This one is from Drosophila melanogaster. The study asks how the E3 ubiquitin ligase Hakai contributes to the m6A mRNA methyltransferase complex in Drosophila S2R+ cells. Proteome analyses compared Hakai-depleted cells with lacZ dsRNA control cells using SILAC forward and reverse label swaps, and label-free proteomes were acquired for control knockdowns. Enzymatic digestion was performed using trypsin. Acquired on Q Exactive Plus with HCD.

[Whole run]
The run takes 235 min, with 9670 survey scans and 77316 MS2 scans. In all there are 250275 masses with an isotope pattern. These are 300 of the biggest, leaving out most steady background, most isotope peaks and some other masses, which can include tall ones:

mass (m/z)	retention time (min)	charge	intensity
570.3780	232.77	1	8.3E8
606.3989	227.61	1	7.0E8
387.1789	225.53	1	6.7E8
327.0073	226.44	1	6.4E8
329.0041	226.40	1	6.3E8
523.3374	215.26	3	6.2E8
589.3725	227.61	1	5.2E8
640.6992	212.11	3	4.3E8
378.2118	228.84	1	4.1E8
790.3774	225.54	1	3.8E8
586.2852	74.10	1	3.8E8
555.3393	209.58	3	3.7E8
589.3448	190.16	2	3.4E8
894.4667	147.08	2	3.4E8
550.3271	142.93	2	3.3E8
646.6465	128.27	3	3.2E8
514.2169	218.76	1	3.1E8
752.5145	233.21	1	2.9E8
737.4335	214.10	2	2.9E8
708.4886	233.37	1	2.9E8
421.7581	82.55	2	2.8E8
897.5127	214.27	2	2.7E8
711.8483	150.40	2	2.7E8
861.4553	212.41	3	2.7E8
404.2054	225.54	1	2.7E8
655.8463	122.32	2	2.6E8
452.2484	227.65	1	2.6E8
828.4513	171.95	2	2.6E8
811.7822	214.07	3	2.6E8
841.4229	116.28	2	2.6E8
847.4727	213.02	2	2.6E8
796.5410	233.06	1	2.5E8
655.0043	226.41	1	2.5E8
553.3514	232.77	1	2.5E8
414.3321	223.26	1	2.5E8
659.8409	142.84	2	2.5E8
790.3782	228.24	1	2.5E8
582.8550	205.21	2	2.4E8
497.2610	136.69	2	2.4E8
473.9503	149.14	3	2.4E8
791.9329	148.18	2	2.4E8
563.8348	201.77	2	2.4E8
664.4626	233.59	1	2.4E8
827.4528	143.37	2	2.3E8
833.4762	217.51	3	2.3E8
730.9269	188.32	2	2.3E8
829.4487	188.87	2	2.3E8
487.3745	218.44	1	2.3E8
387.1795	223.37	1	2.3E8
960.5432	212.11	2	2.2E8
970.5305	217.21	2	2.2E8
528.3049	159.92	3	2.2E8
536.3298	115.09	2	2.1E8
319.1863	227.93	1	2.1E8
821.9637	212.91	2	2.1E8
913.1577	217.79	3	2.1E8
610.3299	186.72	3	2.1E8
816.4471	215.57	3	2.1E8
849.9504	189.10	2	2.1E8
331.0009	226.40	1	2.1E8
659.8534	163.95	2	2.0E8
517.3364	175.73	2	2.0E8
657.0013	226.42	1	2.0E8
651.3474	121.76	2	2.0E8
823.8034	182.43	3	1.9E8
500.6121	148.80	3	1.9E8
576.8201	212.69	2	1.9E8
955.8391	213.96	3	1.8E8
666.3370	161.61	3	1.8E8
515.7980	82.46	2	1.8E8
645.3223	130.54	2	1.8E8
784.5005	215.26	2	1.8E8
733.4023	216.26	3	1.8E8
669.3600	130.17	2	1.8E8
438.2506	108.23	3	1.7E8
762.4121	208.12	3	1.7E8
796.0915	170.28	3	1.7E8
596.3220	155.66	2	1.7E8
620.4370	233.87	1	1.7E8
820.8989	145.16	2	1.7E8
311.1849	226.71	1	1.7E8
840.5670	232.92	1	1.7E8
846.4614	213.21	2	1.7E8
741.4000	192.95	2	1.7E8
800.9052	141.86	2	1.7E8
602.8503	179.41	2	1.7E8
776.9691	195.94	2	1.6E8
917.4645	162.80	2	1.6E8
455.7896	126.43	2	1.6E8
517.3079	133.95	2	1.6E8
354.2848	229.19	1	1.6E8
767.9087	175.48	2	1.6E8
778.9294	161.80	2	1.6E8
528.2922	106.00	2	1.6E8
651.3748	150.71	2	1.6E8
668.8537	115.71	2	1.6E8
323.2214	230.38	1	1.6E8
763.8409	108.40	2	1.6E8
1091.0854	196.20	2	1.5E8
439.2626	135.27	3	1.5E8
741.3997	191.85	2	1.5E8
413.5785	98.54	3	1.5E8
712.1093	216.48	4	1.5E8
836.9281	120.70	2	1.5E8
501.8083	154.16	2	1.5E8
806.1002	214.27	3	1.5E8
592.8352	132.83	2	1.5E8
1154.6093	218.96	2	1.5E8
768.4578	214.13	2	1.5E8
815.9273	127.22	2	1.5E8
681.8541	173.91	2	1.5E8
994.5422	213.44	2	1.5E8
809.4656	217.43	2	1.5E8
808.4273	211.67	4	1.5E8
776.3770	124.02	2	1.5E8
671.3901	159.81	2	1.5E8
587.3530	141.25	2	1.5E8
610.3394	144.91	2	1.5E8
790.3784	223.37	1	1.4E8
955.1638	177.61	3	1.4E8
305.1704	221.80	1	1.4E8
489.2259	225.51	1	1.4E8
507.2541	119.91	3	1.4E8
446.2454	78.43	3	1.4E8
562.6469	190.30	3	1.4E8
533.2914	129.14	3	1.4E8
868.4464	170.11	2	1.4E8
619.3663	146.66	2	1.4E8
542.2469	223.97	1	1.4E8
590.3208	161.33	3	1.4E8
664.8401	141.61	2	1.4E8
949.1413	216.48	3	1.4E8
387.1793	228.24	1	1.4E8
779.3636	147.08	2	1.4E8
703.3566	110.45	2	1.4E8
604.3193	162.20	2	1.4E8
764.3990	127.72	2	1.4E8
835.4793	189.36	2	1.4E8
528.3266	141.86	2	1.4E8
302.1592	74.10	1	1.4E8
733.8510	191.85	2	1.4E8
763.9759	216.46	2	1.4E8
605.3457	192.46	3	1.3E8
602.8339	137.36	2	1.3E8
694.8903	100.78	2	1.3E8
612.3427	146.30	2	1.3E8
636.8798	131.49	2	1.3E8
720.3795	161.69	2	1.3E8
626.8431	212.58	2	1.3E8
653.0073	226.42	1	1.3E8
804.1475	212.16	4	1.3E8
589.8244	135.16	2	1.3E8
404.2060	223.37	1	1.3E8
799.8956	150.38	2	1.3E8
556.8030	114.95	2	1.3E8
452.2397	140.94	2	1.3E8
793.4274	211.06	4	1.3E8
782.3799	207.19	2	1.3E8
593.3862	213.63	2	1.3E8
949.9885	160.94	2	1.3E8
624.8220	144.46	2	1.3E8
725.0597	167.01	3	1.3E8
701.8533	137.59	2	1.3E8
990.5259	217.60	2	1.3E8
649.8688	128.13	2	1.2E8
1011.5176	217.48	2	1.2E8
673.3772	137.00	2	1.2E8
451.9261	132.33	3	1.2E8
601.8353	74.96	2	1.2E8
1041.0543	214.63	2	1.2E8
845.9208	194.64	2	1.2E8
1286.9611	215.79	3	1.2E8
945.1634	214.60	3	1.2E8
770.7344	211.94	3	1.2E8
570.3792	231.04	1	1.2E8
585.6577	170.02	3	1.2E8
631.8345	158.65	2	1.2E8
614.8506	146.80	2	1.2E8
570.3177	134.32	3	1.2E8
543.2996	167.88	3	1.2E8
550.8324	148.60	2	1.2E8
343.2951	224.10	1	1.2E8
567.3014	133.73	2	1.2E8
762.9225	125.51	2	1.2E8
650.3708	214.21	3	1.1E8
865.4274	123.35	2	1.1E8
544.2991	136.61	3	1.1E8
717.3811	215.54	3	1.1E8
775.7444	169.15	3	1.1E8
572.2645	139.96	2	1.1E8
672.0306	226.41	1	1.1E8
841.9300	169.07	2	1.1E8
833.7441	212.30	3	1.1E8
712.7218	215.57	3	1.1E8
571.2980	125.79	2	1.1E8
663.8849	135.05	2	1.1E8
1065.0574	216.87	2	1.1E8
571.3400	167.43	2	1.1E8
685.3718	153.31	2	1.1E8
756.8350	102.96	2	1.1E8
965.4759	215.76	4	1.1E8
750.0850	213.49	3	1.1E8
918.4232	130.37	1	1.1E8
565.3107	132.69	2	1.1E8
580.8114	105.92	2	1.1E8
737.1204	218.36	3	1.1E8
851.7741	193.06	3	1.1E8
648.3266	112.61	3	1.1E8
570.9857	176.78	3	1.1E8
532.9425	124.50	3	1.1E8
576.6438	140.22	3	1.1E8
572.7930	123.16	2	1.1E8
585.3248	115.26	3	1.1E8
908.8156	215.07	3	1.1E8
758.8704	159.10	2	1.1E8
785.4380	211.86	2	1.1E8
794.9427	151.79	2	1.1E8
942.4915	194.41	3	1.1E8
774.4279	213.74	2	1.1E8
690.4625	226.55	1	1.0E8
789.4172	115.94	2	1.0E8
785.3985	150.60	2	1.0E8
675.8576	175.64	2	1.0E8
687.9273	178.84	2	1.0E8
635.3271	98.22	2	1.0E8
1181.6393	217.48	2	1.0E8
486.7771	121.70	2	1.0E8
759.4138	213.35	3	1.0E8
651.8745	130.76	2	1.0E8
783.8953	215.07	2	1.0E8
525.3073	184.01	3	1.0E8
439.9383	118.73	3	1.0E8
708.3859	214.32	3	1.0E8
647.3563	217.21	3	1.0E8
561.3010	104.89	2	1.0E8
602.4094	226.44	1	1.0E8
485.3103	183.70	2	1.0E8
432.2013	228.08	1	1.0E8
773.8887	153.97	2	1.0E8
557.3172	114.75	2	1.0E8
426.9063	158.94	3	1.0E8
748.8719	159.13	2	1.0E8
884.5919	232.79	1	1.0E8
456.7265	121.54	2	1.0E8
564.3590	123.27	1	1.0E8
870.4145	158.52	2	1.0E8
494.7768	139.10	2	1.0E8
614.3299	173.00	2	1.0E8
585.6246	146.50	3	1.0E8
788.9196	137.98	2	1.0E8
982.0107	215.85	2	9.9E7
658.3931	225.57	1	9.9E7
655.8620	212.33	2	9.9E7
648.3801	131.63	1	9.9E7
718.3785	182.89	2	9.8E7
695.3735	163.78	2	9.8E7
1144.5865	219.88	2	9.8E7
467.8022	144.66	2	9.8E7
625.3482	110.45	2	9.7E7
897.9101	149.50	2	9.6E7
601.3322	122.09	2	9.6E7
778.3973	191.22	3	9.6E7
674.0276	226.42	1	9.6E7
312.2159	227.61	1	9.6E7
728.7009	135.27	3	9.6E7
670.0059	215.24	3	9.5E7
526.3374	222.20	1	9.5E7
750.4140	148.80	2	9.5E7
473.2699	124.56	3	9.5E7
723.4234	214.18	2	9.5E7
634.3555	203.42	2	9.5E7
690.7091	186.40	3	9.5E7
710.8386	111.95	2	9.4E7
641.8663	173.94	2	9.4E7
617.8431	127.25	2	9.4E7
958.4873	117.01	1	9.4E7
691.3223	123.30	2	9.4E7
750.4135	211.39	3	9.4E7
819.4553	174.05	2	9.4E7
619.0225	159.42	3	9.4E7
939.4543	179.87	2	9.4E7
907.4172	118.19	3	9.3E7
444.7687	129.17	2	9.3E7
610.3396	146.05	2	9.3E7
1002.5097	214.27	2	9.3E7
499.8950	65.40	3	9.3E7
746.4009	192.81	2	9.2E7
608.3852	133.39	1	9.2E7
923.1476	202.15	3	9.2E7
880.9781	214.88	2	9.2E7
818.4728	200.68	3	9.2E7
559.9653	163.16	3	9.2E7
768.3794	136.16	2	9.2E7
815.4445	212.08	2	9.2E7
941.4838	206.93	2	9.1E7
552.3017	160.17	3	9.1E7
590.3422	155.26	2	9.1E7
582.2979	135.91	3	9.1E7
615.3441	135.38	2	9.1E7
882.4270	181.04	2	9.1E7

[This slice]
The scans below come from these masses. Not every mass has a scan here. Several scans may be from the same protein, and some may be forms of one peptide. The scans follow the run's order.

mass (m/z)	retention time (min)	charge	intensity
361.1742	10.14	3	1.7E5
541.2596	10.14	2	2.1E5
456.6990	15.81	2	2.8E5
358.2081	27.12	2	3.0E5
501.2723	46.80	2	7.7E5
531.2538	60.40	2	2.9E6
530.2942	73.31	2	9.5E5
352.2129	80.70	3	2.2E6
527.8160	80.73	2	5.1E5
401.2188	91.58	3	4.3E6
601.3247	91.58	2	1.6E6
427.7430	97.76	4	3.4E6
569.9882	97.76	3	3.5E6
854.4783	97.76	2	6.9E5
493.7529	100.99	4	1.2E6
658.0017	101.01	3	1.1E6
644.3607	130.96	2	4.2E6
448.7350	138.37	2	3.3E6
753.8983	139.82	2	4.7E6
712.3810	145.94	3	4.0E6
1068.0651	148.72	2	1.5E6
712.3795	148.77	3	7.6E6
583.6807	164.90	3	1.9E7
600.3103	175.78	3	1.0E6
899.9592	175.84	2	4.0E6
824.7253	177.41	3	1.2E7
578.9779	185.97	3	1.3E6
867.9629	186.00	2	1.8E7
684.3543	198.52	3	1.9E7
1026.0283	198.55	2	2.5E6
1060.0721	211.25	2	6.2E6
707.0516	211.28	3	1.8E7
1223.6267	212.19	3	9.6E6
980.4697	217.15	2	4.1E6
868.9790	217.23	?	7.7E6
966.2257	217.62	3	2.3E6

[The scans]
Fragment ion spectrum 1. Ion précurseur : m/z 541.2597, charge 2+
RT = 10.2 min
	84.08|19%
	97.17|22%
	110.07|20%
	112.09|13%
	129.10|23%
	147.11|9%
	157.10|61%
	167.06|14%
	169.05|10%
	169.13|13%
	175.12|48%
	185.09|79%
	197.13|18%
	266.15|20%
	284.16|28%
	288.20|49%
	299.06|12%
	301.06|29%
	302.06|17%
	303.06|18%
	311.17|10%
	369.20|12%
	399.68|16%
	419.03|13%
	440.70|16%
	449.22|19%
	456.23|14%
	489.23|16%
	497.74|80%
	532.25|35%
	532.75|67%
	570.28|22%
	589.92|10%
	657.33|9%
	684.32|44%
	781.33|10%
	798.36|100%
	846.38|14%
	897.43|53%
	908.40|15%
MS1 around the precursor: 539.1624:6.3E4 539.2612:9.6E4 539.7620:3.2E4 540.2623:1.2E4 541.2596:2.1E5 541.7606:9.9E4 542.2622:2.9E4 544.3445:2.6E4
Ranked matches:
- SPVNNNSGHR, secure
Protein: NudC domain-containing protein 1 (HSP20, Q9VYT5)
Fragment ions: 798.36 y7, 497.74 y9²⁺, 185.09 b2, 532.75 parent-NH3²⁺, 157.10 a2, 897.43 y8, 175.12 y1, 684.32 y6, 532.25 parent-H2O²⁺, 284.16 b3, 570.28 y5, 266.15 b3-H2O, 110.07 immonium H, 449.22 y8²⁺, 197.13 int(PV), 440.70 y8-NH3²⁺, 489.23 y9-NH3²⁺, 399.68 y7²⁺, 456.23 y4, 169.13 int(PV-CO), 112.09 immonium R-NH3, 369.20 y3, 781.33 y7-NH3, 311.17 int(PVN)

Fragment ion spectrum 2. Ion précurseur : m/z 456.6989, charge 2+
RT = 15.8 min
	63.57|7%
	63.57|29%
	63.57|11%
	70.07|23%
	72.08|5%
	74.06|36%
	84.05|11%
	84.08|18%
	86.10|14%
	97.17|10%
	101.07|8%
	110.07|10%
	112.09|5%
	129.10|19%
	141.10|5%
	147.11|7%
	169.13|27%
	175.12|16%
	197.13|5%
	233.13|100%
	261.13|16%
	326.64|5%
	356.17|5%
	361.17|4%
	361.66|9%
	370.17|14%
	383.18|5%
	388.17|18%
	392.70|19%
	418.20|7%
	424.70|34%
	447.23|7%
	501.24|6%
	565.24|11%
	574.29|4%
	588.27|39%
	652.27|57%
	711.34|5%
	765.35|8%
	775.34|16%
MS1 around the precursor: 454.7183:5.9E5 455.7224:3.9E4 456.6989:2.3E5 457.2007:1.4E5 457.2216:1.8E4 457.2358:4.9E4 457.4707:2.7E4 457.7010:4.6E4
Ranked matches:
- M(ox)ISM(ox)NER, secure
Protein: Nuclear pore complex protein Nup154 (Nup154, Q9V463)
Fragment ions: 233.13 a2, 652.27 y5, 588.27 y5-CH4SO, 424.70 parent-CH4SO²⁺, 261.13 b2, 175.12 y1, 86.10 immonium L/I, 565.24 y4, 84.05 immonium E-H2O, 765.35 y6, 418.20 y3, 501.24 y4-CH4SO, 197.13 b2-CH4SO, 326.64 y5²⁺, 112.09 immonium R-NH3, 383.18 y6²⁺

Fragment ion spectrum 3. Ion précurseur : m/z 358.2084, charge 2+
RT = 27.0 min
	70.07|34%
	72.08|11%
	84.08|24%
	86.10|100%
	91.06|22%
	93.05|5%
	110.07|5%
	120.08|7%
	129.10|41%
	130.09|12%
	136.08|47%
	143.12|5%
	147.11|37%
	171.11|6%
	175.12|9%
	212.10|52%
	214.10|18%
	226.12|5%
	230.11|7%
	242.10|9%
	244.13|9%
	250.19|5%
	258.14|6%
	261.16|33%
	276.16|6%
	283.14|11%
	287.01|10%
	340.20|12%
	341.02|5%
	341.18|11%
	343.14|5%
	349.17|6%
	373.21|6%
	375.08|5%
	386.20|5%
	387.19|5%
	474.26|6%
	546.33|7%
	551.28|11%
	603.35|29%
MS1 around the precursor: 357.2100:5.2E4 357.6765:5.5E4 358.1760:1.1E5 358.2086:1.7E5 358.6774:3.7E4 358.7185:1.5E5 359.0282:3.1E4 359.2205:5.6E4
Ranked matches: unknown

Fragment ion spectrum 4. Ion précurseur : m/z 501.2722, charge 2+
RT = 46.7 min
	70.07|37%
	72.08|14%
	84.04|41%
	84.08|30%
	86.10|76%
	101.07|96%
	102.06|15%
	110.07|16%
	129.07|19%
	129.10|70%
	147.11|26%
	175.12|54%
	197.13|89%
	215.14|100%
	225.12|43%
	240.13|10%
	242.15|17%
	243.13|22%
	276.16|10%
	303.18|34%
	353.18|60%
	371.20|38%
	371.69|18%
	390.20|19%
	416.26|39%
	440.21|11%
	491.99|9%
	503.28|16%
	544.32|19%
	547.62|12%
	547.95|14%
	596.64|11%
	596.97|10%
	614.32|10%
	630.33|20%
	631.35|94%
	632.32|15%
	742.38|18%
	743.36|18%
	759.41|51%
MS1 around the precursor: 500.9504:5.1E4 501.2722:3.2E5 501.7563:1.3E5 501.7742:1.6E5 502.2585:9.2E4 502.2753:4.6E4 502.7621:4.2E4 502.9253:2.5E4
Ranked matches:
- ELQSQLQR, secure
Protein: Nuclear pore complex protein Nup154 (Nup154, Q9V463)
Fragment ions: 215.14 a2, 101.07 immonium Q, 631.35 y5, 86.10 immonium L/I, 353.18 b3-H2O, 175.12 y1, 759.41 y6, 225.12 b2-H2O, 84.04 immonium E-H2O, 416.26 y3, 371.20 y6-H2O²⁺, 303.18 y2, 243.13 b2, 544.32 y4, 742.38 y6-NH3, 242.15 int(LQ), 102.06 a1, 440.21 b4-H2O, 614.32 y5-NH3

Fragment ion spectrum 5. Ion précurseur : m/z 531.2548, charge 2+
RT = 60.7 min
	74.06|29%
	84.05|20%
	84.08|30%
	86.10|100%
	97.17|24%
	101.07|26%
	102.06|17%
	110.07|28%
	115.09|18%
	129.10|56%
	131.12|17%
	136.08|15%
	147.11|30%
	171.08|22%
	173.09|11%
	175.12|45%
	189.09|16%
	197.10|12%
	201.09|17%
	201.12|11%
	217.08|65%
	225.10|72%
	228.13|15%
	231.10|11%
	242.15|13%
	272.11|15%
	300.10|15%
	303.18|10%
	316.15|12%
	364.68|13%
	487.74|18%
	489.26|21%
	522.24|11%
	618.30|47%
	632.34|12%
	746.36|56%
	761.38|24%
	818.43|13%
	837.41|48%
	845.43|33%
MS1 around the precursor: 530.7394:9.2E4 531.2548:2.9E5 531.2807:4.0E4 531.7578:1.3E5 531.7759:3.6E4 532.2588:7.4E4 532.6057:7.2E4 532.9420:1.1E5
Ranked matches:
- TDVQEWQR, secure
Protein: NudC domain-containing protein 1 (HSP20, Q9VYT5)
Fragment ions: 217.08 b2, 746.36 y5, 618.30 y4, 175.12 y1, 845.43 y6, 74.06 a1, 101.07 immonium Q, 489.26 y3, 84.05 immonium E-H2O, 102.06 immonium E, 189.09 a2, 364.68 y5-H2O²⁺, 316.15 b3, 303.18 y2

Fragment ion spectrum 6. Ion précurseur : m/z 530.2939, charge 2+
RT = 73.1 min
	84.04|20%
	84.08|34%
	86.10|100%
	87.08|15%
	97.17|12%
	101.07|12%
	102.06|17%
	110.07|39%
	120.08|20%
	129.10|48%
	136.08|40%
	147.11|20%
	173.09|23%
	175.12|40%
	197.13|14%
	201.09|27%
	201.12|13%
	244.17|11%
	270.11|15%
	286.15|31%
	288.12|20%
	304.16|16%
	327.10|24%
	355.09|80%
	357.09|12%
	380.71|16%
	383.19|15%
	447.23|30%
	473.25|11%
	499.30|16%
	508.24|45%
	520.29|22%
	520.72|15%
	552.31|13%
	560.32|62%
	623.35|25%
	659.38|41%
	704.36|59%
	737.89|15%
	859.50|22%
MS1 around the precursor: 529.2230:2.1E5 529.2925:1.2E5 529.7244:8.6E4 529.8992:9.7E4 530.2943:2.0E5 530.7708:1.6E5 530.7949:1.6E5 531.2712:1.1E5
Ranked matches:
- AESLVIASNR, secure
Protein: NudC domain-containing protein 1 (HSP20, Q9VYT5)
Fragment ions: 86.10 immonium L/I, 560.32 y5, 659.38 y6, 175.12 y1, 447.23 y4, 201.09 b2, 173.09 a2, 859.50 y8, 84.04 immonium E-H2O, 288.12 b3, 102.06 immonium E, 270.11 b3-H2O, 383.19 b4-H2O

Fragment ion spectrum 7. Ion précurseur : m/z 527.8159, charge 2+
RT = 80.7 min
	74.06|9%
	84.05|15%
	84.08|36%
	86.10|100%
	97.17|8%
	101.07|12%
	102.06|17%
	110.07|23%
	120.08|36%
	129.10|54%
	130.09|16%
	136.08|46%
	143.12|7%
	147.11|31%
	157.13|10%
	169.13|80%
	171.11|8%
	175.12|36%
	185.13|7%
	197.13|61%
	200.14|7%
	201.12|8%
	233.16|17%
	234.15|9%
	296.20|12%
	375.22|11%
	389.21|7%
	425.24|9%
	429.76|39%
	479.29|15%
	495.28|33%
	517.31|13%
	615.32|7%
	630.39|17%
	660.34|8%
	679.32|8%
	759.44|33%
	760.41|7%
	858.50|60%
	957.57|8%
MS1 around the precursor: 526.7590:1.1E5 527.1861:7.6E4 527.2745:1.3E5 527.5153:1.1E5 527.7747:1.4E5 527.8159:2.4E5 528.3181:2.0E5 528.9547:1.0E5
Ranked matches:
- PVVELKVDR, secure
Protein: NudC domain-containing protein 1 (HSP20, Q9VYT5)
Fragment ions: 86.10 immonium L/I, 169.13 a2, 197.13 b2, 858.50 y7, 429.76 y7²⁺, 175.12 y1, 84.08 immonium K-NH3, 759.44 y6, 630.39 y5, 102.06 immonium E, 479.29 y8²⁺, 84.05 immonium E-H2O, 517.31 y4, 296.20 b3, 425.24 b4, 957.57 y8, 389.21 y3

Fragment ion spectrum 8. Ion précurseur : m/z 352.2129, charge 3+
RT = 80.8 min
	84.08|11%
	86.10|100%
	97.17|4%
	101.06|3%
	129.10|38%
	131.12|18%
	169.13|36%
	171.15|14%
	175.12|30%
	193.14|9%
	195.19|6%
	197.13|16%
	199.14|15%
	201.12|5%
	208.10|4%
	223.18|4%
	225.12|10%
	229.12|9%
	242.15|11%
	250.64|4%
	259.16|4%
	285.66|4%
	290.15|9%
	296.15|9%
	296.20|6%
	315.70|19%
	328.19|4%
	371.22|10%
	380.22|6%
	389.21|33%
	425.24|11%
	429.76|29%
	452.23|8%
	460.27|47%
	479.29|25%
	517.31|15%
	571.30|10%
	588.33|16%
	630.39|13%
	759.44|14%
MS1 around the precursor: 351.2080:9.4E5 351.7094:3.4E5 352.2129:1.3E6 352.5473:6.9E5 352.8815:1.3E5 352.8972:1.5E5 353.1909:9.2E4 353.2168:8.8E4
The same neutral mass as scan 7, at another charge and at about the same time. Shared peaks include scan 7's b4, y1, y3, y4, y5, y6, y7²⁺ and y8²⁺.
Ranked matches:
- PVVELKVDR, secure
Protein: NudC domain-containing protein 1 (HSP20, Q9VYT5)
Fragment ions: 86.10 immonium L/I, 169.13 a2, 389.21 y3, 175.12 y1, 429.76 y7²⁺, 479.29 y8²⁺, 315.70 y5²⁺, 197.13 b2, 517.31 y4, 199.14 int(VV), 171.15 int(VV-CO), 759.44 y6, 630.39 y5, 84.08 immonium K-NH3, 425.24 b4, 371.22 y6-H2O²⁺, 229.12 int(VE), 290.15 y2, 380.22 y6²⁺, 296.20 b3, 201.12 int(VE-CO), 328.19 int(VVE), 259.16 y4²⁺, 250.64 y4-NH3²⁺

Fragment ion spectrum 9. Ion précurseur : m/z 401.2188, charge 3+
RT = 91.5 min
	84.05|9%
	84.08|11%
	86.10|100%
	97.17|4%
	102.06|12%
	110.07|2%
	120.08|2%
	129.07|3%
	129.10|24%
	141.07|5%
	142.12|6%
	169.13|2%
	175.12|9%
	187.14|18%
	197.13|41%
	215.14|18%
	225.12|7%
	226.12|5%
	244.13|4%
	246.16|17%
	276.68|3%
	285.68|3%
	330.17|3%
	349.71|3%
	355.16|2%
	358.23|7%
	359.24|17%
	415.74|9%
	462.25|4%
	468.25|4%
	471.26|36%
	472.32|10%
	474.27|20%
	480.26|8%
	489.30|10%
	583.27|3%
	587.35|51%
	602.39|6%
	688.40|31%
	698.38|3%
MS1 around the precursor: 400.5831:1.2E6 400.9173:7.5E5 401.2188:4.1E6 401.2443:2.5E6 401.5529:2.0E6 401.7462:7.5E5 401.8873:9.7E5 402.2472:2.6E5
Ranked matches:
- ELEDKLDIAR, secure
Protein: Nuclear pore complex protein Nup154 (Nup154, Q9V463)
Fragment ions: 86.10 immonium L/I, 587.35 y5, 471.26 y8-H2O²⁺, 474.27 y4, 215.14 a2, 359.24 y3, 246.16 y2, 102.06 a1, 84.08 immonium K-NH3, 175.12 y1, 415.74 y7²⁺, 84.05 immonium E-H2O, 480.26 y8²⁺, 358.23 y6²⁺, 225.12 b2-H2O, 244.13 int(DK), 349.71 y6-NH3²⁺

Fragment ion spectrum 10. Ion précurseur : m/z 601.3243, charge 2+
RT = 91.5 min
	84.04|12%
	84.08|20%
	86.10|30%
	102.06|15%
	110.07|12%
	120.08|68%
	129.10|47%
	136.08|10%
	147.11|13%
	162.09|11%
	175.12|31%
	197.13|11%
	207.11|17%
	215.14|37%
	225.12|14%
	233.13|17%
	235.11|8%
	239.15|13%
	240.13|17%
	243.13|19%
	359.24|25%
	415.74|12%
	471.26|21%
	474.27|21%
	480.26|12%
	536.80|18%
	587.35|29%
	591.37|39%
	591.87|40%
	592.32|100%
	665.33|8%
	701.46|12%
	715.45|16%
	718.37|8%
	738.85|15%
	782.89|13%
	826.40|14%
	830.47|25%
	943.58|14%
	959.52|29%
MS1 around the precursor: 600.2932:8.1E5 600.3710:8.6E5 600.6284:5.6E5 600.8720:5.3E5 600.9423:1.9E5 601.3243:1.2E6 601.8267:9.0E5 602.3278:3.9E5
Same neutral mass as scan 9, at another charge and at about the same time. The peaks in common include scan 9's y1, y3, y4, y5, y7²⁺ and y8²⁺.
Ranked matches:
- ELEDKLDIAR, secure
Protein: Nuclear pore complex protein Nup154 (Nup154, Q9V463)
Fragment ions: 592.32 parent-H2O²⁺, 215.14 a2, 175.12 y1, 86.10 immonium L/I, 959.52 y8, 587.35 y5, 359.24 y3, 830.47 y7, 474.27 y4, 471.26 y8-H2O²⁺, 84.08 immonium K-NH3, 243.13 b2, 536.80 y9²⁺, 715.45 y6, 102.06 a1, 225.12 b2-H2O, 84.04 immonium E-H2O, 480.26 y8²⁺, 415.74 y7²⁺

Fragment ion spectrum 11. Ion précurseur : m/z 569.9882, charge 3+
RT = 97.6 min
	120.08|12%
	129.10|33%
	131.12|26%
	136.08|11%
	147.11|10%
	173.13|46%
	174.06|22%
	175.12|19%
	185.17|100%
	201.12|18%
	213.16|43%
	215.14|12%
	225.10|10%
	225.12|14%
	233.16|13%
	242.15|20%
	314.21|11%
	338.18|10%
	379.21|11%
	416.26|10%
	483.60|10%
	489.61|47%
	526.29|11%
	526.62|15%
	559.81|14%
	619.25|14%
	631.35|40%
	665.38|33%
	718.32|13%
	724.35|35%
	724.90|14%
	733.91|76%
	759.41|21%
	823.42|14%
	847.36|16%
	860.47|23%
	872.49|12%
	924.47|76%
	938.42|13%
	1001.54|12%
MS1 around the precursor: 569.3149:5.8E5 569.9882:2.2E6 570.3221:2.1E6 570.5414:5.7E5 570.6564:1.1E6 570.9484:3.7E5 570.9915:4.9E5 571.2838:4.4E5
Relative to scan 4, this peptide measures about 706.41 Da heavier. The peaks in common include scan 4's y1, y3, y5 and y6.
Ranked matches:
- LQHSLKELQSQLQR, secure
Protein: Nuclear pore complex protein Nup154 (Nup154, Q9V463)
Fragment ions: 733.91 y12²⁺, 489.61 y12³⁺, 631.35 y5, 665.38 y11²⁺, 759.41 y6, 242.15 b2, 175.12 y1, 724.90 y12-H2O²⁺, 225.12 b2-NH3, 872.49 y7, 1001.54 y8, 379.21 b3, 338.18 int(HSL), 416.26 y3
Looks chimeric with: LVTVTDM(ox)LTK (2+, m/z 568.81): 147.11 y1, 213.16 b2, 314.21 b3, 724.35 y6, 823.42 y7, 924.47 y8

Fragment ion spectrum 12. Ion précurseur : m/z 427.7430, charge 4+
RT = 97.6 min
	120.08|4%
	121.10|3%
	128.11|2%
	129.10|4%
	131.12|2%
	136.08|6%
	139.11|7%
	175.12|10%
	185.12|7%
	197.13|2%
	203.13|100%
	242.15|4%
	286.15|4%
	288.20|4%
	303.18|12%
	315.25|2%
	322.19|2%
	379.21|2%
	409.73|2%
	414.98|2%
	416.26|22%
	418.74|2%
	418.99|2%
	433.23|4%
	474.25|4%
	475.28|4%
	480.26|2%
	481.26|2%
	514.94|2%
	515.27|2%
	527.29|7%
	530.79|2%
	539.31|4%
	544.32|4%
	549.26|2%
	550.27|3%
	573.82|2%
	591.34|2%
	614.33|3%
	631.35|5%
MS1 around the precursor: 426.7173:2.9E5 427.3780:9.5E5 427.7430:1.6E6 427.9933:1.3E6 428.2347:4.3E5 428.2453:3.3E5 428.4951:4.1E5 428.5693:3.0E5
The same neutral mass as scan 11, in a different charge state and at about the same time. The peaks in common include scan 11's b2, b3, y1, y3 and y5.
Ranked matches:
- LQHSLKELQSQLQR, secure
Protein: Nuclear pore complex protein Nup154 (Nup154, Q9V463)
Fragment ions: 416.26 y3, 303.18 y2, 175.12 y1, 527.29 y4-NH3, 631.35 y5, 242.15 b2, 286.15 y2-NH3, 544.32 y4, 475.28 b8²⁺, 539.31 b9²⁺, 614.33 y5-NH3, 418.74 b7²⁺, 573.82 b10-H2O²⁺, 379.21 b3, 409.73 b7-H2O²⁺, 530.79 b9-NH3²⁺

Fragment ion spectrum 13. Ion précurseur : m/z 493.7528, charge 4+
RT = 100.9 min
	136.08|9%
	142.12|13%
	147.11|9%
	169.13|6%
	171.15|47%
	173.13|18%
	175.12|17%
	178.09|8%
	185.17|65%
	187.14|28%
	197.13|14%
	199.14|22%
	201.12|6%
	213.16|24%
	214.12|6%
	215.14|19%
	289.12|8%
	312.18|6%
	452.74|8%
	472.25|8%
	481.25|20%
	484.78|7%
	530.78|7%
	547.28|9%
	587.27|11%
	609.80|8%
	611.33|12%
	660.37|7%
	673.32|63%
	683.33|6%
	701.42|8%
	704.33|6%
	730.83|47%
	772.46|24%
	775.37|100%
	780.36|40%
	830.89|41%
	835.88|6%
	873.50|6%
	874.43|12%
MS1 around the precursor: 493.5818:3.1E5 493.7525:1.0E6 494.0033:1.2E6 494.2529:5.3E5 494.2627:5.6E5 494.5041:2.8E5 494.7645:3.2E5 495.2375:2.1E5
Ranked matches:
- VVLTVDYRDQGDGELHR, secure
Protein: NudC domain-containing protein 1 (HSP20, Q9VYT5)
Fragment ions: 673.32 y11²⁺, 171.15 a2, 730.83 y12²⁺, 830.89 y14²⁺, 780.36 y13²⁺, 199.14 b2, 175.12 y1, 611.33 y5, 136.08 immonium Y, 312.18 y2

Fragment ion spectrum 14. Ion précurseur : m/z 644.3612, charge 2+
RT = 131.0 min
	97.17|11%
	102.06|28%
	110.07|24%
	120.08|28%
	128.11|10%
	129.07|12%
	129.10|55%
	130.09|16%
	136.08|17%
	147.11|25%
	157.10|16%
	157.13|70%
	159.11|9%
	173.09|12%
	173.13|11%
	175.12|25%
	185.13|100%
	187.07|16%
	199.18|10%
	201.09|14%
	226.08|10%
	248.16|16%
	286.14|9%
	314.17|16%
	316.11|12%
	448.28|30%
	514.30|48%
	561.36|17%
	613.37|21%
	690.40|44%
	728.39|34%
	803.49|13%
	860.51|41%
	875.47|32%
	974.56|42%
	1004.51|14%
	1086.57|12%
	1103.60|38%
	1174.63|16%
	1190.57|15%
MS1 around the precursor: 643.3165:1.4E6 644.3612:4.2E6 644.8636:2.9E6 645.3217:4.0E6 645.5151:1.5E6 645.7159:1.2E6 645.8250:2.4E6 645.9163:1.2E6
Ranked matches:
- LAENGLELSLTK, secure
Protein: NudC domain-containing protein 1 (HSP20, Q9VYT5)
Fragment ions: 185.13 b2, 157.13 a2, 129.10 y1-H2O, 690.40 y6, 974.56 y9, 860.51 y8, 1103.60 y10, 448.28 y4, 102.06 immonium E, 147.11 y1, 561.36 y5, 1174.63 y11, 130.09 y1-NH3, 314.17 b3, 248.16 y2, 201.09 int(AE), 803.49 y7, 173.09 int(AE-CO), 1086.57 y10-NH3
Looks chimeric with: VGEEFDVPLER (2+, m/z 645.32): 157.10 b2, 175.12 y1, 286.14 b3, 514.30 y4, 613.37 y5, 728.39 y6, 875.47 y7, 1004.51 y8, 1190.57 y10

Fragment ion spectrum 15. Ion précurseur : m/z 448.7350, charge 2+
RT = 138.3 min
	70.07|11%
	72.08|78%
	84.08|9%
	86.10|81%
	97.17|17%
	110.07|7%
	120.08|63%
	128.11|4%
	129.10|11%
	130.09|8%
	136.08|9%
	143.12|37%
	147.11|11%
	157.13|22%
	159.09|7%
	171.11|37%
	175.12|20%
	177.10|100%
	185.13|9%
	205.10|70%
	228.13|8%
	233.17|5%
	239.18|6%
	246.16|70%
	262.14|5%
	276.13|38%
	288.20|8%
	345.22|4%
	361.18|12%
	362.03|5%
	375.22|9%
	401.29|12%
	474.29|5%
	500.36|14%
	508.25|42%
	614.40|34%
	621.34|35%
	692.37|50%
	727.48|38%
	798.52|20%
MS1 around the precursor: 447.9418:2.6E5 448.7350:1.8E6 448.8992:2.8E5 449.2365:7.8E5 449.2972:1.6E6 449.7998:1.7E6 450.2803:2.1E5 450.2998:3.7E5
Ranked matches:
- GFALFDAR, secure
Protein: NudC domain-containing protein 1 (HSP20, Q9VYT5)
Fragment ions: 177.10 a2, 86.10 immonium L/I, 205.10 b2, 246.16 y2, 120.08 immonium F, 692.37 y6, 508.25 y4, 276.13 b3, 621.34 y5, 157.13 int(AL-CO), 175.12 y1, 361.18 y3, 185.13 int(AL)
Looks chimeric with: VALNVLLR (2+, m/z 449.30): 171.11 b2, 288.20 y2, 401.29 y3, 500.36 y4, 614.40 y5, 727.48 y6, 798.52 y7

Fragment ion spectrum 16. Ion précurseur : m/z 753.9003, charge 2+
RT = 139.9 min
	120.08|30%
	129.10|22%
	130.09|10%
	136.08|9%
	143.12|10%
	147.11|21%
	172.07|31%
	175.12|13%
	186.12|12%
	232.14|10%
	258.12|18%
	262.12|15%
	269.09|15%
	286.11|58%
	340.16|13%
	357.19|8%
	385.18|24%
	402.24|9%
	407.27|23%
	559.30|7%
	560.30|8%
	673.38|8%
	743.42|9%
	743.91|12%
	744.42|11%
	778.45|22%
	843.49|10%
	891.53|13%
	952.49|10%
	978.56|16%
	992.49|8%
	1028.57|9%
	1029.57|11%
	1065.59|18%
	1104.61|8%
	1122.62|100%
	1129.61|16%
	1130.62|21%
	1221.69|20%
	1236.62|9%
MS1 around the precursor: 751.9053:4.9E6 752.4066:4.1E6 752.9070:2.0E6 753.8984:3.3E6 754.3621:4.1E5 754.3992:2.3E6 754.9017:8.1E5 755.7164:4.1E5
Ranked matches:
- NGNVGSSLSNGIFLK, secure
Protein: Nuclear pore complex protein Nup154 (Nup154, Q9V463)
Fragment ions: 1122.62 y11, 286.11 b3, 172.07 b2, 120.08 immonium F, 385.18 b4, 407.27 y3, 778.45 y7, 129.10 y1-H2O, 147.11 y1, 1221.69 y12, 1065.59 y10, 258.12 a3, 978.56 y9, 269.09 b3-NH3, 891.53 y8, 130.09 y1-NH3, 1104.61 y11-H2O, 357.19 a4

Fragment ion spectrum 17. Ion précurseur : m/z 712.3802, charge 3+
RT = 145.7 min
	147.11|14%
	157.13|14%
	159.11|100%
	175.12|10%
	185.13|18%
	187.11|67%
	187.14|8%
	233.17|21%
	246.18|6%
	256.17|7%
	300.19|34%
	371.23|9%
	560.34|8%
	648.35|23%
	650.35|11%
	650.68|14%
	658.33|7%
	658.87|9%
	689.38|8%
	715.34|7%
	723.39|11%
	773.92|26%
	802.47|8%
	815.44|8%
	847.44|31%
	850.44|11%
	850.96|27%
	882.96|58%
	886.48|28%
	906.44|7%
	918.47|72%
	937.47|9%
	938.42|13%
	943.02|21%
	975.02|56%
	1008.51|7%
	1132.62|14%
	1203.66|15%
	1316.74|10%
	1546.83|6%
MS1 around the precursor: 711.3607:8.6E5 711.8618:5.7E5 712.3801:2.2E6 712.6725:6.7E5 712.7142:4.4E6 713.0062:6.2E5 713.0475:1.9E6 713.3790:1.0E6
Ranked matches:
- SVLAAM(ox)TELASDKLEAATAVK, secure
Protein: Nuclear pore complex protein Nup154 (Nup154, Q9V463)
Fragment ions: 159.11 y3²⁺, 918.47 y18²⁺, 187.11 b2, 882.96 y17²⁺, 975.02 y19²⁺, 300.19 b3, 847.44 y16²⁺, 886.48 y18-CH4SO²⁺, 850.96 y17-CH4SO²⁺, 773.92 y15²⁺, 943.02 y19-CH4SO²⁺, 185.13 int(LA), 1203.66 y12, 1132.62 y11, 157.13 int(LA-CO), 650.68 y19³⁺ iso1, 147.11 y1, 723.39 y14²⁺, 650.35 y19³⁺, 850.44 b17-H2O²⁺, 1316.74 y13, 371.23 b4, 658.87 y13²⁺, 815.44 y16-CH4SO²⁺, 689.38 y7, 802.47 y8, 560.34 y6, 256.17 int(LAA), 658.33 b13-H2O²⁺, 1546.83 y15, 246.18 y2

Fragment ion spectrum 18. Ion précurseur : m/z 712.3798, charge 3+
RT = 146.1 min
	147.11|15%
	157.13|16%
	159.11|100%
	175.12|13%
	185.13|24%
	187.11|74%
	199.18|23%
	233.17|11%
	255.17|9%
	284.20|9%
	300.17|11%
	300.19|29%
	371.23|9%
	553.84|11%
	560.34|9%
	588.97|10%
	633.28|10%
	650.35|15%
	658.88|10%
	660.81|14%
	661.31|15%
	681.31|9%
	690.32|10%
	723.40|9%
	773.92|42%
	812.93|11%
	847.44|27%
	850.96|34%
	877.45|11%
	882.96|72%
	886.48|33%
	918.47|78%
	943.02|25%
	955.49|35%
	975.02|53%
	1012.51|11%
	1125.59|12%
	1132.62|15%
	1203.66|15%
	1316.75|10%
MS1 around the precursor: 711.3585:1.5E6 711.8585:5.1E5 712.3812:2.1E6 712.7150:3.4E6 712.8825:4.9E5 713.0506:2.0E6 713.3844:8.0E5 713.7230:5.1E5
The same precursor as scan 17 and at about the same time. Recurring here: scan 17's y13²⁺, y14²⁺, y15²⁺, y16²⁺, y17²⁺, y18²⁺, y19²⁺ and y19³⁺.
Ranked matches:
- SVLAAM(ox)TELASDKLEAATAVK, secure
Protein: Nuclear pore complex protein Nup154 (Nup154, Q9V463)
Fragment ions: 159.11 y3²⁺, 918.47 y18²⁺, 187.11 b2, 882.96 y17²⁺, 975.02 y19²⁺, 773.92 y15²⁺, 850.96 y17-CH4SO²⁺, 886.48 y18-CH4SO²⁺, 300.19 b3, 847.44 y16²⁺, 943.02 y19-CH4SO²⁺, 185.13 int(LA), 157.13 int(LA-CO), 1203.66 y12, 1132.62 y11, 650.35 y19³⁺, 147.11 y1, 1316.75 y13, 658.88 y13²⁺, 371.23 b4, 723.40 y14²⁺, 284.20 int(VLA), 560.34 y6

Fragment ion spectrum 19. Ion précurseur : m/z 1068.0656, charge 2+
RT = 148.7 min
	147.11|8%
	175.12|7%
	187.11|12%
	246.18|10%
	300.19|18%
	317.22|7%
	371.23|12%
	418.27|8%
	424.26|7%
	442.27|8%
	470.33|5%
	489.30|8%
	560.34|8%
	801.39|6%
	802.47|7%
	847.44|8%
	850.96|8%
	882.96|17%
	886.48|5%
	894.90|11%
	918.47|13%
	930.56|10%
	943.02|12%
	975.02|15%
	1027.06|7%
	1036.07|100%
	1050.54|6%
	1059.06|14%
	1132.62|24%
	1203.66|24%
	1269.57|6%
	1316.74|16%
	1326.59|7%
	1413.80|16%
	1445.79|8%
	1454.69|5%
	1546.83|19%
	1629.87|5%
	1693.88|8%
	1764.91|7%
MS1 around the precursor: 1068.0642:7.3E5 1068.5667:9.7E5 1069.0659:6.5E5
Same neutral mass as scan 18, at another charge, but 3 min later. Recurring here: scan 18's y6, y11, y12, y13, y16²⁺, y17²⁺, y18²⁺ and y19²⁺.
Ranked matches:
- SVLAAM(ox)TELASDKLEAATAVK, secure
Protein: Nuclear pore complex protein Nup154 (Nup154, Q9V463)
Fragment ions: 1036.07 parent-CH4SO²⁺, 1203.66 y12, 1132.62 y11, 1546.83 y15, 300.19 b3, 882.96 y17²⁺, 1316.74 y13, 975.02 y19²⁺, 1059.06 parent-H2O²⁺, 918.47 y18²⁺, 371.23 b4, 187.11 b2, 943.02 y19-CH4SO²⁺, 246.18 y2, 930.56 y9, 850.96 y17-CH4SO²⁺, 1693.88 y16, 418.27 y4, 1445.79 y14, 560.34 y6, 147.11 y1, 442.27 b5, 489.30 y5, 847.44 y16²⁺, 1764.91 y17, 317.22 y3, 424.26 b5-H2O, 802.47 y8, 801.39 b8-H2O, 1629.87 y16-CH4SO, 886.48 y18-CH4SO²⁺

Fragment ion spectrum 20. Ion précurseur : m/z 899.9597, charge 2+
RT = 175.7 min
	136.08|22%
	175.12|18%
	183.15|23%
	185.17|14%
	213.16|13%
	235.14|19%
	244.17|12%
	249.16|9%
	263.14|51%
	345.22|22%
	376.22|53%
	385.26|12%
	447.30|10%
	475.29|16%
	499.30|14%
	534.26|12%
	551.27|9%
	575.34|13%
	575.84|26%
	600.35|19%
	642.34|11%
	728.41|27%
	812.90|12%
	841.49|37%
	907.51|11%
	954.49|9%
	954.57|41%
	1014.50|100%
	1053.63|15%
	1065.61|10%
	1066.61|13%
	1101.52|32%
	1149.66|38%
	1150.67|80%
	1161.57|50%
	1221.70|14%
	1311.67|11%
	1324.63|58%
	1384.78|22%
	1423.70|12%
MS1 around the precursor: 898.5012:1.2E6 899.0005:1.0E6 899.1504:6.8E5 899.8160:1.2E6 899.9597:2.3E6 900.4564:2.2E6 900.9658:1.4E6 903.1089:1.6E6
Ranked matches:
- YVLVYFPANNSADGLR, probable
Protein: NudC domain-containing protein 1 (HSP20, Q9VYT5)
Fragment ions: 1014.50 y10, 1324.63 y12, 376.22 b3, 263.14 b2, 1161.57 y11, 345.22 y3, 136.08 immonium Y, 235.14 a2, 175.12 y1, 475.29 b4, 185.17 int(VL-CO), 213.16 int(VL), 1423.70 y13, 447.30 a4

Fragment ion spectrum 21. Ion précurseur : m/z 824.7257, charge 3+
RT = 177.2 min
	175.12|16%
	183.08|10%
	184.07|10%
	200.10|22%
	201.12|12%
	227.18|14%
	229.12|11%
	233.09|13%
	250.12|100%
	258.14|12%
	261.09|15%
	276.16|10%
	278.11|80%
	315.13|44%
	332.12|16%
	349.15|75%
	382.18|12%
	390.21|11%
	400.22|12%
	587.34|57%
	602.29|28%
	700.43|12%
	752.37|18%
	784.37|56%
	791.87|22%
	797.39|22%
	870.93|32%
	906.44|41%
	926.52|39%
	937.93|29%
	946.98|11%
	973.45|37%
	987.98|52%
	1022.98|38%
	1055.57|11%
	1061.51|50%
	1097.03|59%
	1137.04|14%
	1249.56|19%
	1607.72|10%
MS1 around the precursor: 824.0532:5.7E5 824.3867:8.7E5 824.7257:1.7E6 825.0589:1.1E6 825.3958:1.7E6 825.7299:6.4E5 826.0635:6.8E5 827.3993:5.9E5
Ranked matches:
- AQDIVAGC(nem)LNIC(nem)YQKPDTNR, probable
Protein: Nuclear pore complex protein Nup154 (Nup154, Q9V463)
Fragment ions: 315.13 b3, 1022.98 y16²⁺, 973.45 y15²⁺, 937.93 y14²⁺, 602.29 y5, 200.10 b2, 1249.56 y9, 175.12 y1, 1137.04 y18²⁺, 390.21 y3, 183.08 b2-NH3
Looks chimeric with: NYAFYAFGTDHQEPELPTIEK (3+, m/z 824.06): 276.16 y2, 278.11 b2, 349.15 b3, 587.34 y5, 700.43 y6, 926.52 y8, 1055.57 y9

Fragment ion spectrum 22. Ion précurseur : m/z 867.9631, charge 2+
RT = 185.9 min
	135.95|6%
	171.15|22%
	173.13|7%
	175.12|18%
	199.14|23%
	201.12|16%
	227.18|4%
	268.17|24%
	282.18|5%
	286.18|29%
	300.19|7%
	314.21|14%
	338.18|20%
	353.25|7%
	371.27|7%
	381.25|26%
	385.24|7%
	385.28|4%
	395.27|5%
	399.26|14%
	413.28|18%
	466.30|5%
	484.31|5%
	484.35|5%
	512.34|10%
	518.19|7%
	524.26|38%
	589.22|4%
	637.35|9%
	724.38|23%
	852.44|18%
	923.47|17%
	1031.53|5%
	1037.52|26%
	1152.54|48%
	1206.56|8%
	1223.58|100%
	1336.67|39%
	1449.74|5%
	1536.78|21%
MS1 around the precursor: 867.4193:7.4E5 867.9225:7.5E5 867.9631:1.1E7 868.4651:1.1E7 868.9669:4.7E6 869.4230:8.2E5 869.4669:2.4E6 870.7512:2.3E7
Ranked matches:
- VVSLLADNAQSIWYR, secure
Protein: Nuclear pore complex protein Nup154 (Nup154, Q9V463)
Fragment ions: 1223.58 y10, 1152.54 y9, 1336.67 y11, 524.26 y3, 286.18 b3, 381.25 b4-H2O, 1037.52 y8, 268.17 b3-H2O, 724.38 y5, 199.14 b2, 171.15 a2, 1536.78 y13, 338.18 y2, 175.12 y1, 852.44 y6, 413.28 int(VSLL), 923.47 y7, 201.12 int(SL), 399.26 b4, 314.21 int(SLL), 512.34 b5, 637.35 y4, 1206.56 y10-NH3, 173.13 int(SL-CO), 385.24 int(SLLA), 300.19 int(VSL), 371.27 a4, 484.35 a5, 282.18 int(VSL-H2O), 1449.74 y12, 227.18 int(LL)

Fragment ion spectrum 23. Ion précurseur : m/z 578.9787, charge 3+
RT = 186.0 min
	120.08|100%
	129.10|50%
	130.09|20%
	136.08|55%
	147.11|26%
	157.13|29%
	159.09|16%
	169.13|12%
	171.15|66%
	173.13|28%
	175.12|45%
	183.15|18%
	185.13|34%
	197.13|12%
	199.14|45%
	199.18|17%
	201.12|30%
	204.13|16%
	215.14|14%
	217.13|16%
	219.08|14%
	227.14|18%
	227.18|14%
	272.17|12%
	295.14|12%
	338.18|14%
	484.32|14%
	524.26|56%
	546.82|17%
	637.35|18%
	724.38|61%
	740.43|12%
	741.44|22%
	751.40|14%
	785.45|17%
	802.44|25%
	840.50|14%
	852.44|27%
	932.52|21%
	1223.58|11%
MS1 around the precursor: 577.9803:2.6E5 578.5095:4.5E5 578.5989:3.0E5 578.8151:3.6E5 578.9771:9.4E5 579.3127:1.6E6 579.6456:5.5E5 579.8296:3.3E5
Same neutral mass as scan 22, in a different charge state and at about the same time. Shared peaks include scan 22's b2, y1, y2, y3, y4, y5, y6 and y10.
Ranked matches:
- VVSLLADNAQSIWYR, secure
Protein: Nuclear pore complex protein Nup154 (Nup154, Q9V463)
Fragment ions: 171.15 a2, 724.38 y5, 524.26 y3, 136.08 immonium Y, 175.12 y1, 199.14 b2, 852.44 y6, 637.35 y4, 159.09 immonium W, 338.18 y2, 1223.58 y10

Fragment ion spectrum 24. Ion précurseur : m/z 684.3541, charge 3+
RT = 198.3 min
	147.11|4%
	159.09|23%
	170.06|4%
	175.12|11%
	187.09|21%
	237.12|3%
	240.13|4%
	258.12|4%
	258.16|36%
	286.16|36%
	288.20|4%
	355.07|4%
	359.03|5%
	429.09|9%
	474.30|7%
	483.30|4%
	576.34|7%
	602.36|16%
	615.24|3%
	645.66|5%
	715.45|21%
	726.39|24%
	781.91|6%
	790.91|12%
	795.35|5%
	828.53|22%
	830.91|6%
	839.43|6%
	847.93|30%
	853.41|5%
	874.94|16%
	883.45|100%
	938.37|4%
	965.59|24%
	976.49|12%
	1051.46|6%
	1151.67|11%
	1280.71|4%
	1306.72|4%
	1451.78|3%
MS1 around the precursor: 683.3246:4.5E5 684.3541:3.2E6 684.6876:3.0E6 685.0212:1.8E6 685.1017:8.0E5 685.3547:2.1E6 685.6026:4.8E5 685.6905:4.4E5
Ranked matches:
- VWANEGNEWHLIQSVIR, secure
Protein: Nuclear pore complex protein Nup154 (Nup154, Q9V463)
Fragment ions: 883.45 y15²⁺, 258.16 a2, 286.16 b2, 847.93 y14²⁺, 726.39 y12²⁺, 965.59 y8, 159.09 immonium W, 828.53 y7, 715.45 y6, 602.36 y5, 874.94 y15-NH3²⁺, 976.49 y16²⁺, 790.91 y13²⁺, 175.12 y1, 1151.67 y9, 474.30 y4, 576.34 y9²⁺, 781.91 y13-H2O²⁺, 839.43 y14-NH3²⁺, 483.30 y8²⁺, 258.12 int(WA), 288.20 y2, 1280.71 y10, 1451.78 y12

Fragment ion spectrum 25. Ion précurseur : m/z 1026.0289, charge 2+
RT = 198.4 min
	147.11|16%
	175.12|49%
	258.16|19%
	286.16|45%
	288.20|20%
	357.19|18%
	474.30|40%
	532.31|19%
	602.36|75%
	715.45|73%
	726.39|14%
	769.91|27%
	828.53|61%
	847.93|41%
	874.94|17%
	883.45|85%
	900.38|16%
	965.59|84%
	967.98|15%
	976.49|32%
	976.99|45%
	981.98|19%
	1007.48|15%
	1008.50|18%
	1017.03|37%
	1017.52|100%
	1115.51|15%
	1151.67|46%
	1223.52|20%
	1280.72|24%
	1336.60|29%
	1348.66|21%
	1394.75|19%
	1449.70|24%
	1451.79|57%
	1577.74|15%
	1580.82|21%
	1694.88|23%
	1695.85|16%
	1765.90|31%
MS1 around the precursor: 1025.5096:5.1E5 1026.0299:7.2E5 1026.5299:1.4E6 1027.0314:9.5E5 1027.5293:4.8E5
Same neutral mass as scan 24, in a different charge state and at about the same time. The peaks in common include that scan's y8, y9, y10, y12, y12²⁺, y14²⁺, y15²⁺ and y16²⁺.
Ranked matches:
- VWANEGNEWHLIQSVIR, secure
Protein: Nuclear pore complex protein Nup154 (Nup154, Q9V463)
Fragment ions: 1017.52 parent-NH3²⁺, 883.45 y15²⁺, 965.59 y8, 602.36 y5, 715.45 y6, 828.53 y7, 1451.79 y12, 175.12 y1, 1151.67 y9, 976.99 y16²⁺ iso1, 286.16 b2, 847.93 y14²⁺, 474.30 y4, 1017.03 parent-H2O²⁺, 976.49 y16²⁺, 1765.90 y15, 1336.60 b11, 1449.70 b12, 1280.72 y10, 1694.88 y14, 1580.82 y13, 288.20 y2, 1223.52 b10, 258.16 a2, 1394.75 y11, 357.19 b3, 874.94 y15-NH3²⁺, 900.38 b8, 1577.74 b13, 967.98 y16-NH3²⁺, 726.39 y12²⁺

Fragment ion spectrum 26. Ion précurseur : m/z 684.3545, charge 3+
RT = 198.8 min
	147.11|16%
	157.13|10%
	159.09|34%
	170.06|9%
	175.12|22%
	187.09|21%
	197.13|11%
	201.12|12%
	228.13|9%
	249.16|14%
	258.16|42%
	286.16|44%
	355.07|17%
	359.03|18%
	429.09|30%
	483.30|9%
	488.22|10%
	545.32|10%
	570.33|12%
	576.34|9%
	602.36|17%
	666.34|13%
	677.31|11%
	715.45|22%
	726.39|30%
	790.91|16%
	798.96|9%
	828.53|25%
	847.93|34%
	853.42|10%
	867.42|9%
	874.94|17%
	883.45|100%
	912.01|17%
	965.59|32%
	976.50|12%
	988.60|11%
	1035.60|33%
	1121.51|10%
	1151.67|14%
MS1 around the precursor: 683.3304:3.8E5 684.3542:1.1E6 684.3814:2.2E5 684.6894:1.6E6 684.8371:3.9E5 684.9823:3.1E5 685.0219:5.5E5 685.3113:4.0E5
Same precursor as scan 24 and at about the same time. Recurring here: scan 24's y8²⁺, y9, y9²⁺, y12²⁺, y13²⁺, y14²⁺, y15²⁺ and y16²⁺.
Ranked matches:
- VWANEGNEWHLIQSVIR, secure
Protein: Nuclear pore complex protein Nup154 (Nup154, Q9V463)
Fragment ions: 883.45 y15²⁺, 286.16 b2, 258.16 a2, 847.93 y14²⁺, 159.09 immonium W, 965.59 y8, 726.39 y12²⁺, 828.53 y7, 715.45 y6, 175.12 y1, 874.94 y15-NH3²⁺, 602.36 y5, 790.91 y13²⁺, 1151.67 y9, 976.50 y16²⁺, 576.34 y9²⁺, 483.30 y8²⁺

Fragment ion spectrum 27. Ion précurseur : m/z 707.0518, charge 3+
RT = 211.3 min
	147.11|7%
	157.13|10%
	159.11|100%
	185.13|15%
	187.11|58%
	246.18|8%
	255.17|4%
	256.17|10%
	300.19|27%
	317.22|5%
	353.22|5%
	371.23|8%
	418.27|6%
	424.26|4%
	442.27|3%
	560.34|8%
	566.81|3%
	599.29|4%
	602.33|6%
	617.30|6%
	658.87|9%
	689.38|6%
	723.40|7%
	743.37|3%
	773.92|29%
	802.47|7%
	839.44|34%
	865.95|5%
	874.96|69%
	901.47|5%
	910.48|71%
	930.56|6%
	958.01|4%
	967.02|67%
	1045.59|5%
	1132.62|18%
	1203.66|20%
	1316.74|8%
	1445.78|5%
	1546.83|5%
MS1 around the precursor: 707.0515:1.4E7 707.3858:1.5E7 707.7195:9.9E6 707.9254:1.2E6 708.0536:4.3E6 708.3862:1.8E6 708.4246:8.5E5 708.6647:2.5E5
Compared with scan 19, the neutral mass is about 15.98 Da lighter. The peaks in common include scan 19's y6, y8, y9, y11, y12, y13, y14 and y15. Moved by the same mass, divided by the ion's charge: scan 19's y16²⁺ to 839.44, y17²⁺ to 874.96, y18²⁺ to 910.48, y19²⁺ to 967.02.
Ranked matches:
- SVLAAMTELASDKLEAATAVK, secure
Protein: Nuclear pore complex protein Nup154 (Nup154, Q9V463)
Fragment ions: 159.11 y3²⁺, 910.48 y18²⁺, 874.96 y17²⁺, 967.02 y19²⁺, 187.11 b2, 839.44 y16²⁺, 773.92 y15²⁺, 300.19 b3, 1203.66 y12, 1132.62 y11, 185.13 int(LA), 256.17 int(LAA), 157.13 int(LA-CO), 658.87 y13²⁺, 1316.74 y13, 371.23 b4, 246.18 y2, 560.34 y6, 723.40 y14²⁺, 147.11 y1, 802.47 y8, 930.56 y9, 602.33 y12²⁺, 689.38 y7, 418.27 y4, 901.47 y18-H2O²⁺, 1546.83 y15, 865.95 y17-H2O²⁺, 317.22 y3, 1045.59 y10, 1445.78 y14, 353.22 b4-H2O, 424.26 b5-H2O, 958.01 y19-H2O²⁺, 566.81 y11²⁺, 442.27 b5

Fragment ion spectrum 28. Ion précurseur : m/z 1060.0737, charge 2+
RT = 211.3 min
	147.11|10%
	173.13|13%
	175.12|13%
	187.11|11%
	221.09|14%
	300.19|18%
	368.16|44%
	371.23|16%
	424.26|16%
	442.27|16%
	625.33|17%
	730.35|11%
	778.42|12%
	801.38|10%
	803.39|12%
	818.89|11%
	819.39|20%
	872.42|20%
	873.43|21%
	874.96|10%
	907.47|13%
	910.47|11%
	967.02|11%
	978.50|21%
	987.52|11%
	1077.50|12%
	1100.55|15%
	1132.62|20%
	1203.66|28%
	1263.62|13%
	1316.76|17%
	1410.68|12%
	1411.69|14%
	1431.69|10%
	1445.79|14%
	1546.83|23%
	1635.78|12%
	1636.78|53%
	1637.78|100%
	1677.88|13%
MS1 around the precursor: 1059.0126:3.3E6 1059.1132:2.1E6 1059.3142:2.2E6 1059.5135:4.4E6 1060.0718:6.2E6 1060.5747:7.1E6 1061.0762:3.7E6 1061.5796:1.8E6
Same neutral mass as scan 27, in a different charge state and at about the same time. Shared peaks include scan 27's y1, y11, y12, y14, y15, y17²⁺, y18²⁺ and y19²⁺.
Ranked matches:
- SVLAAMTELASDKLEAATAVK, secure
Protein: Nuclear pore complex protein Nup154 (Nup154, Q9V463)
Fragment ions: 1203.66 y12, 1546.83 y15, 978.50 b20-NH3²⁺, 1132.62 y11, 300.19 b3, 442.27 b5, 424.26 b5-H2O, 371.23 b4, 1445.79 y14, 1677.88 y16, 803.39 b8, 987.52 b10, 187.11 b2, 910.47 y18²⁺, 967.02 y19²⁺, 874.96 y17²⁺, 147.11 y1

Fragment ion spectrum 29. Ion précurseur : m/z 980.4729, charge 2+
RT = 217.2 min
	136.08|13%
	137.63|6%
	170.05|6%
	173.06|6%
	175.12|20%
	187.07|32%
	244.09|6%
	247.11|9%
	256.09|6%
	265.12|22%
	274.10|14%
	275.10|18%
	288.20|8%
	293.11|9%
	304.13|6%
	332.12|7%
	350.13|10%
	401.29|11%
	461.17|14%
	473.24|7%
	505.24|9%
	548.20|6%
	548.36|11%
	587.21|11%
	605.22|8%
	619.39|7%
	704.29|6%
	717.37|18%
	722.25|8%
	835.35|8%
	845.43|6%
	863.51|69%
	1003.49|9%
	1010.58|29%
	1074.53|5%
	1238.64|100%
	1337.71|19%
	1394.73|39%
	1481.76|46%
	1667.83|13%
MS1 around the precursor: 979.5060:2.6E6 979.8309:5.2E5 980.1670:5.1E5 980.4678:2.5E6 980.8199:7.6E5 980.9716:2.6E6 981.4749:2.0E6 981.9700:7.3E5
Ranked matches:
- EYGESGVC(nem)FPFAFLIR, secure
Protein: Nuclear pore complex protein Nup154 (Nup154, Q9V463)
Fragment ions: 1238.64 y9, 863.51 y7, 1481.76 y12, 1394.73 y11, 187.07 int(GE), 1010.58 y8, 265.12 a2, 175.12 y1, 1337.71 y10, 275.10 b2-H2O, 274.10 int(GES), 461.17 b4-H2O, 1667.83 y14, 136.08 immonium Y, 548.36 y4, 401.29 y3, 350.13 b3, 293.11 b2, 605.22 b6-H2O, 288.20 y2, 332.12 b3-H2O, 619.39 y5, 704.29 b7-H2O, 256.09 int(GES-H2O), 548.20 b5-H2O

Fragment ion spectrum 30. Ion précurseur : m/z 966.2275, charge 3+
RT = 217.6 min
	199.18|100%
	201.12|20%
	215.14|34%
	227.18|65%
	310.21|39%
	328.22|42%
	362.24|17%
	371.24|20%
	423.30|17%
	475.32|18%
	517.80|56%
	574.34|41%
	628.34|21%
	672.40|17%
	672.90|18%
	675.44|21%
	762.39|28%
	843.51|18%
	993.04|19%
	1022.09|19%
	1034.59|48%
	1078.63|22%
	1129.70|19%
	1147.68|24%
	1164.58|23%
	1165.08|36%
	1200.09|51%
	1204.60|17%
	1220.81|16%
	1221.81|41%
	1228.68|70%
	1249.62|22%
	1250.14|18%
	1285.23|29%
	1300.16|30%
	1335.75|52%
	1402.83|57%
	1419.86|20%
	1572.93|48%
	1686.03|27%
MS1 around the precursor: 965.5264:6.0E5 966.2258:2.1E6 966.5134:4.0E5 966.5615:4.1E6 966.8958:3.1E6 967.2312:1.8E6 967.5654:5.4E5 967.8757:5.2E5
Ranked matches:
- LITLGNEIDEILGITTANNLITVLSKK, probable
Protein: NudC domain-containing protein 1 (HSP20, Q9VYT5)
Fragment ions: 199.18 a2, 1228.68 y23²⁺, 227.18 b2, 1402.83 y13, 1335.75 y25²⁺, 1572.93 y15, 328.22 b3, 310.21 b3-H2O, 215.14 int(IT), 1285.23 y24²⁺, 1686.03 y16, 1078.63 y20²⁺, 675.44 y6, 201.12 int(TV), 1129.70 y10, 1022.09 y19²⁺, 475.32 y4, 843.51 y16²⁺, 362.24 y3, 423.30 b4-H2O

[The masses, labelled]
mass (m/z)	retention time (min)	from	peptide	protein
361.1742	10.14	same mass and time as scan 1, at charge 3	SPVNNNSGHR	HSP20
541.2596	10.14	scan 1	SPVNNNSGHR	HSP20
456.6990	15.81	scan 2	M(ox)ISM(ox)NER	Nup154
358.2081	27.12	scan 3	no label	-
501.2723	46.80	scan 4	ELQSQLQR	Nup154
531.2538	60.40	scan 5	TDVQEWQR	HSP20
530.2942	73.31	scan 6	AESLVIASNR	HSP20
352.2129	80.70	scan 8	PVVELKVDR	HSP20
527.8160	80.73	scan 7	PVVELKVDR	HSP20
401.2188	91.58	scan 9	ELEDKLDIAR	Nup154
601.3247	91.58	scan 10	ELEDKLDIAR	Nup154
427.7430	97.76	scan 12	LQHSLKELQSQLQR	Nup154
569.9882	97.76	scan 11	LQHSLKELQSQLQR	Nup154
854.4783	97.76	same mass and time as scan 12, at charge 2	LQHSLKELQSQLQR	Nup154
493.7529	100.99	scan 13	VVLTVDYRDQGDGELHR	HSP20
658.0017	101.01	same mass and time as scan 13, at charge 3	VVLTVDYRDQGDGELHR	HSP20
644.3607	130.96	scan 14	LAENGLELSLTK	HSP20
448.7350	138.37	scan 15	GFALFDAR	HSP20
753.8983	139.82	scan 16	NGNVGSSLSNGIFLK	Nup154
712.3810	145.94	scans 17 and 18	SVLAAM(ox)TELASDKLEAATAVK	Nup154
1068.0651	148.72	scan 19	SVLAAM(ox)TELASDKLEAATAVK	Nup154
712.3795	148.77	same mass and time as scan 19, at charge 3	SVLAAM(ox)TELASDKLEAATAVK	Nup154
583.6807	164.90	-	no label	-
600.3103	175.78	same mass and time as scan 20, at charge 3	YVLVYFPANNSADGLR	HSP20
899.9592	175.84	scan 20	YVLVYFPANNSADGLR	HSP20
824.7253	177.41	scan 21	AQDIVAGC(nem)LNIC(nem)YQKPDTNR	Nup154
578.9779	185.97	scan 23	VVSLLADNAQSIWYR	Nup154
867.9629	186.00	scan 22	VVSLLADNAQSIWYR	Nup154
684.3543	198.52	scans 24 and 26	VWANEGNEWHLIQSVIR	Nup154
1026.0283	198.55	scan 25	VWANEGNEWHLIQSVIR	Nup154
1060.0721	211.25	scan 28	SVLAAMTELASDKLEAATAVK	Nup154
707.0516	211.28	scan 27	SVLAAMTELASDKLEAATAVK	Nup154
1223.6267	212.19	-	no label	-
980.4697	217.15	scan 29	EYGESGVC(nem)FPFAFLIR	Nup154
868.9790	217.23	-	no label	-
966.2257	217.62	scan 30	LITLGNEIDEILGITTANNLITVLSKK	HSP20

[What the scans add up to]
- Scans 1, 5, 6, 7, 8, 13, 14, 15, 20 and 30: 9 peptides of NudC domain-containing protein 1 (HSP20, Q9VYT5). These scans cover residues 2-10, 98-114, 150-157, 161-178, 250-259, 356-367, 518-533 and 547-573 of its 580 residues.
- Scans 2, 4, 9, 10, 11, 12, 16, 17, 18, 19, 21, 22, 23, 24, 25, 26, 27, 28 and 29: 10 peptides of Nuclear pore complex protein Nup154 (Nup154, Q9V463). These scans cover residues 1106-1130, 1134-1154, 1230-1245, 1282-1320 and 1329-1362 of its 1365 residues.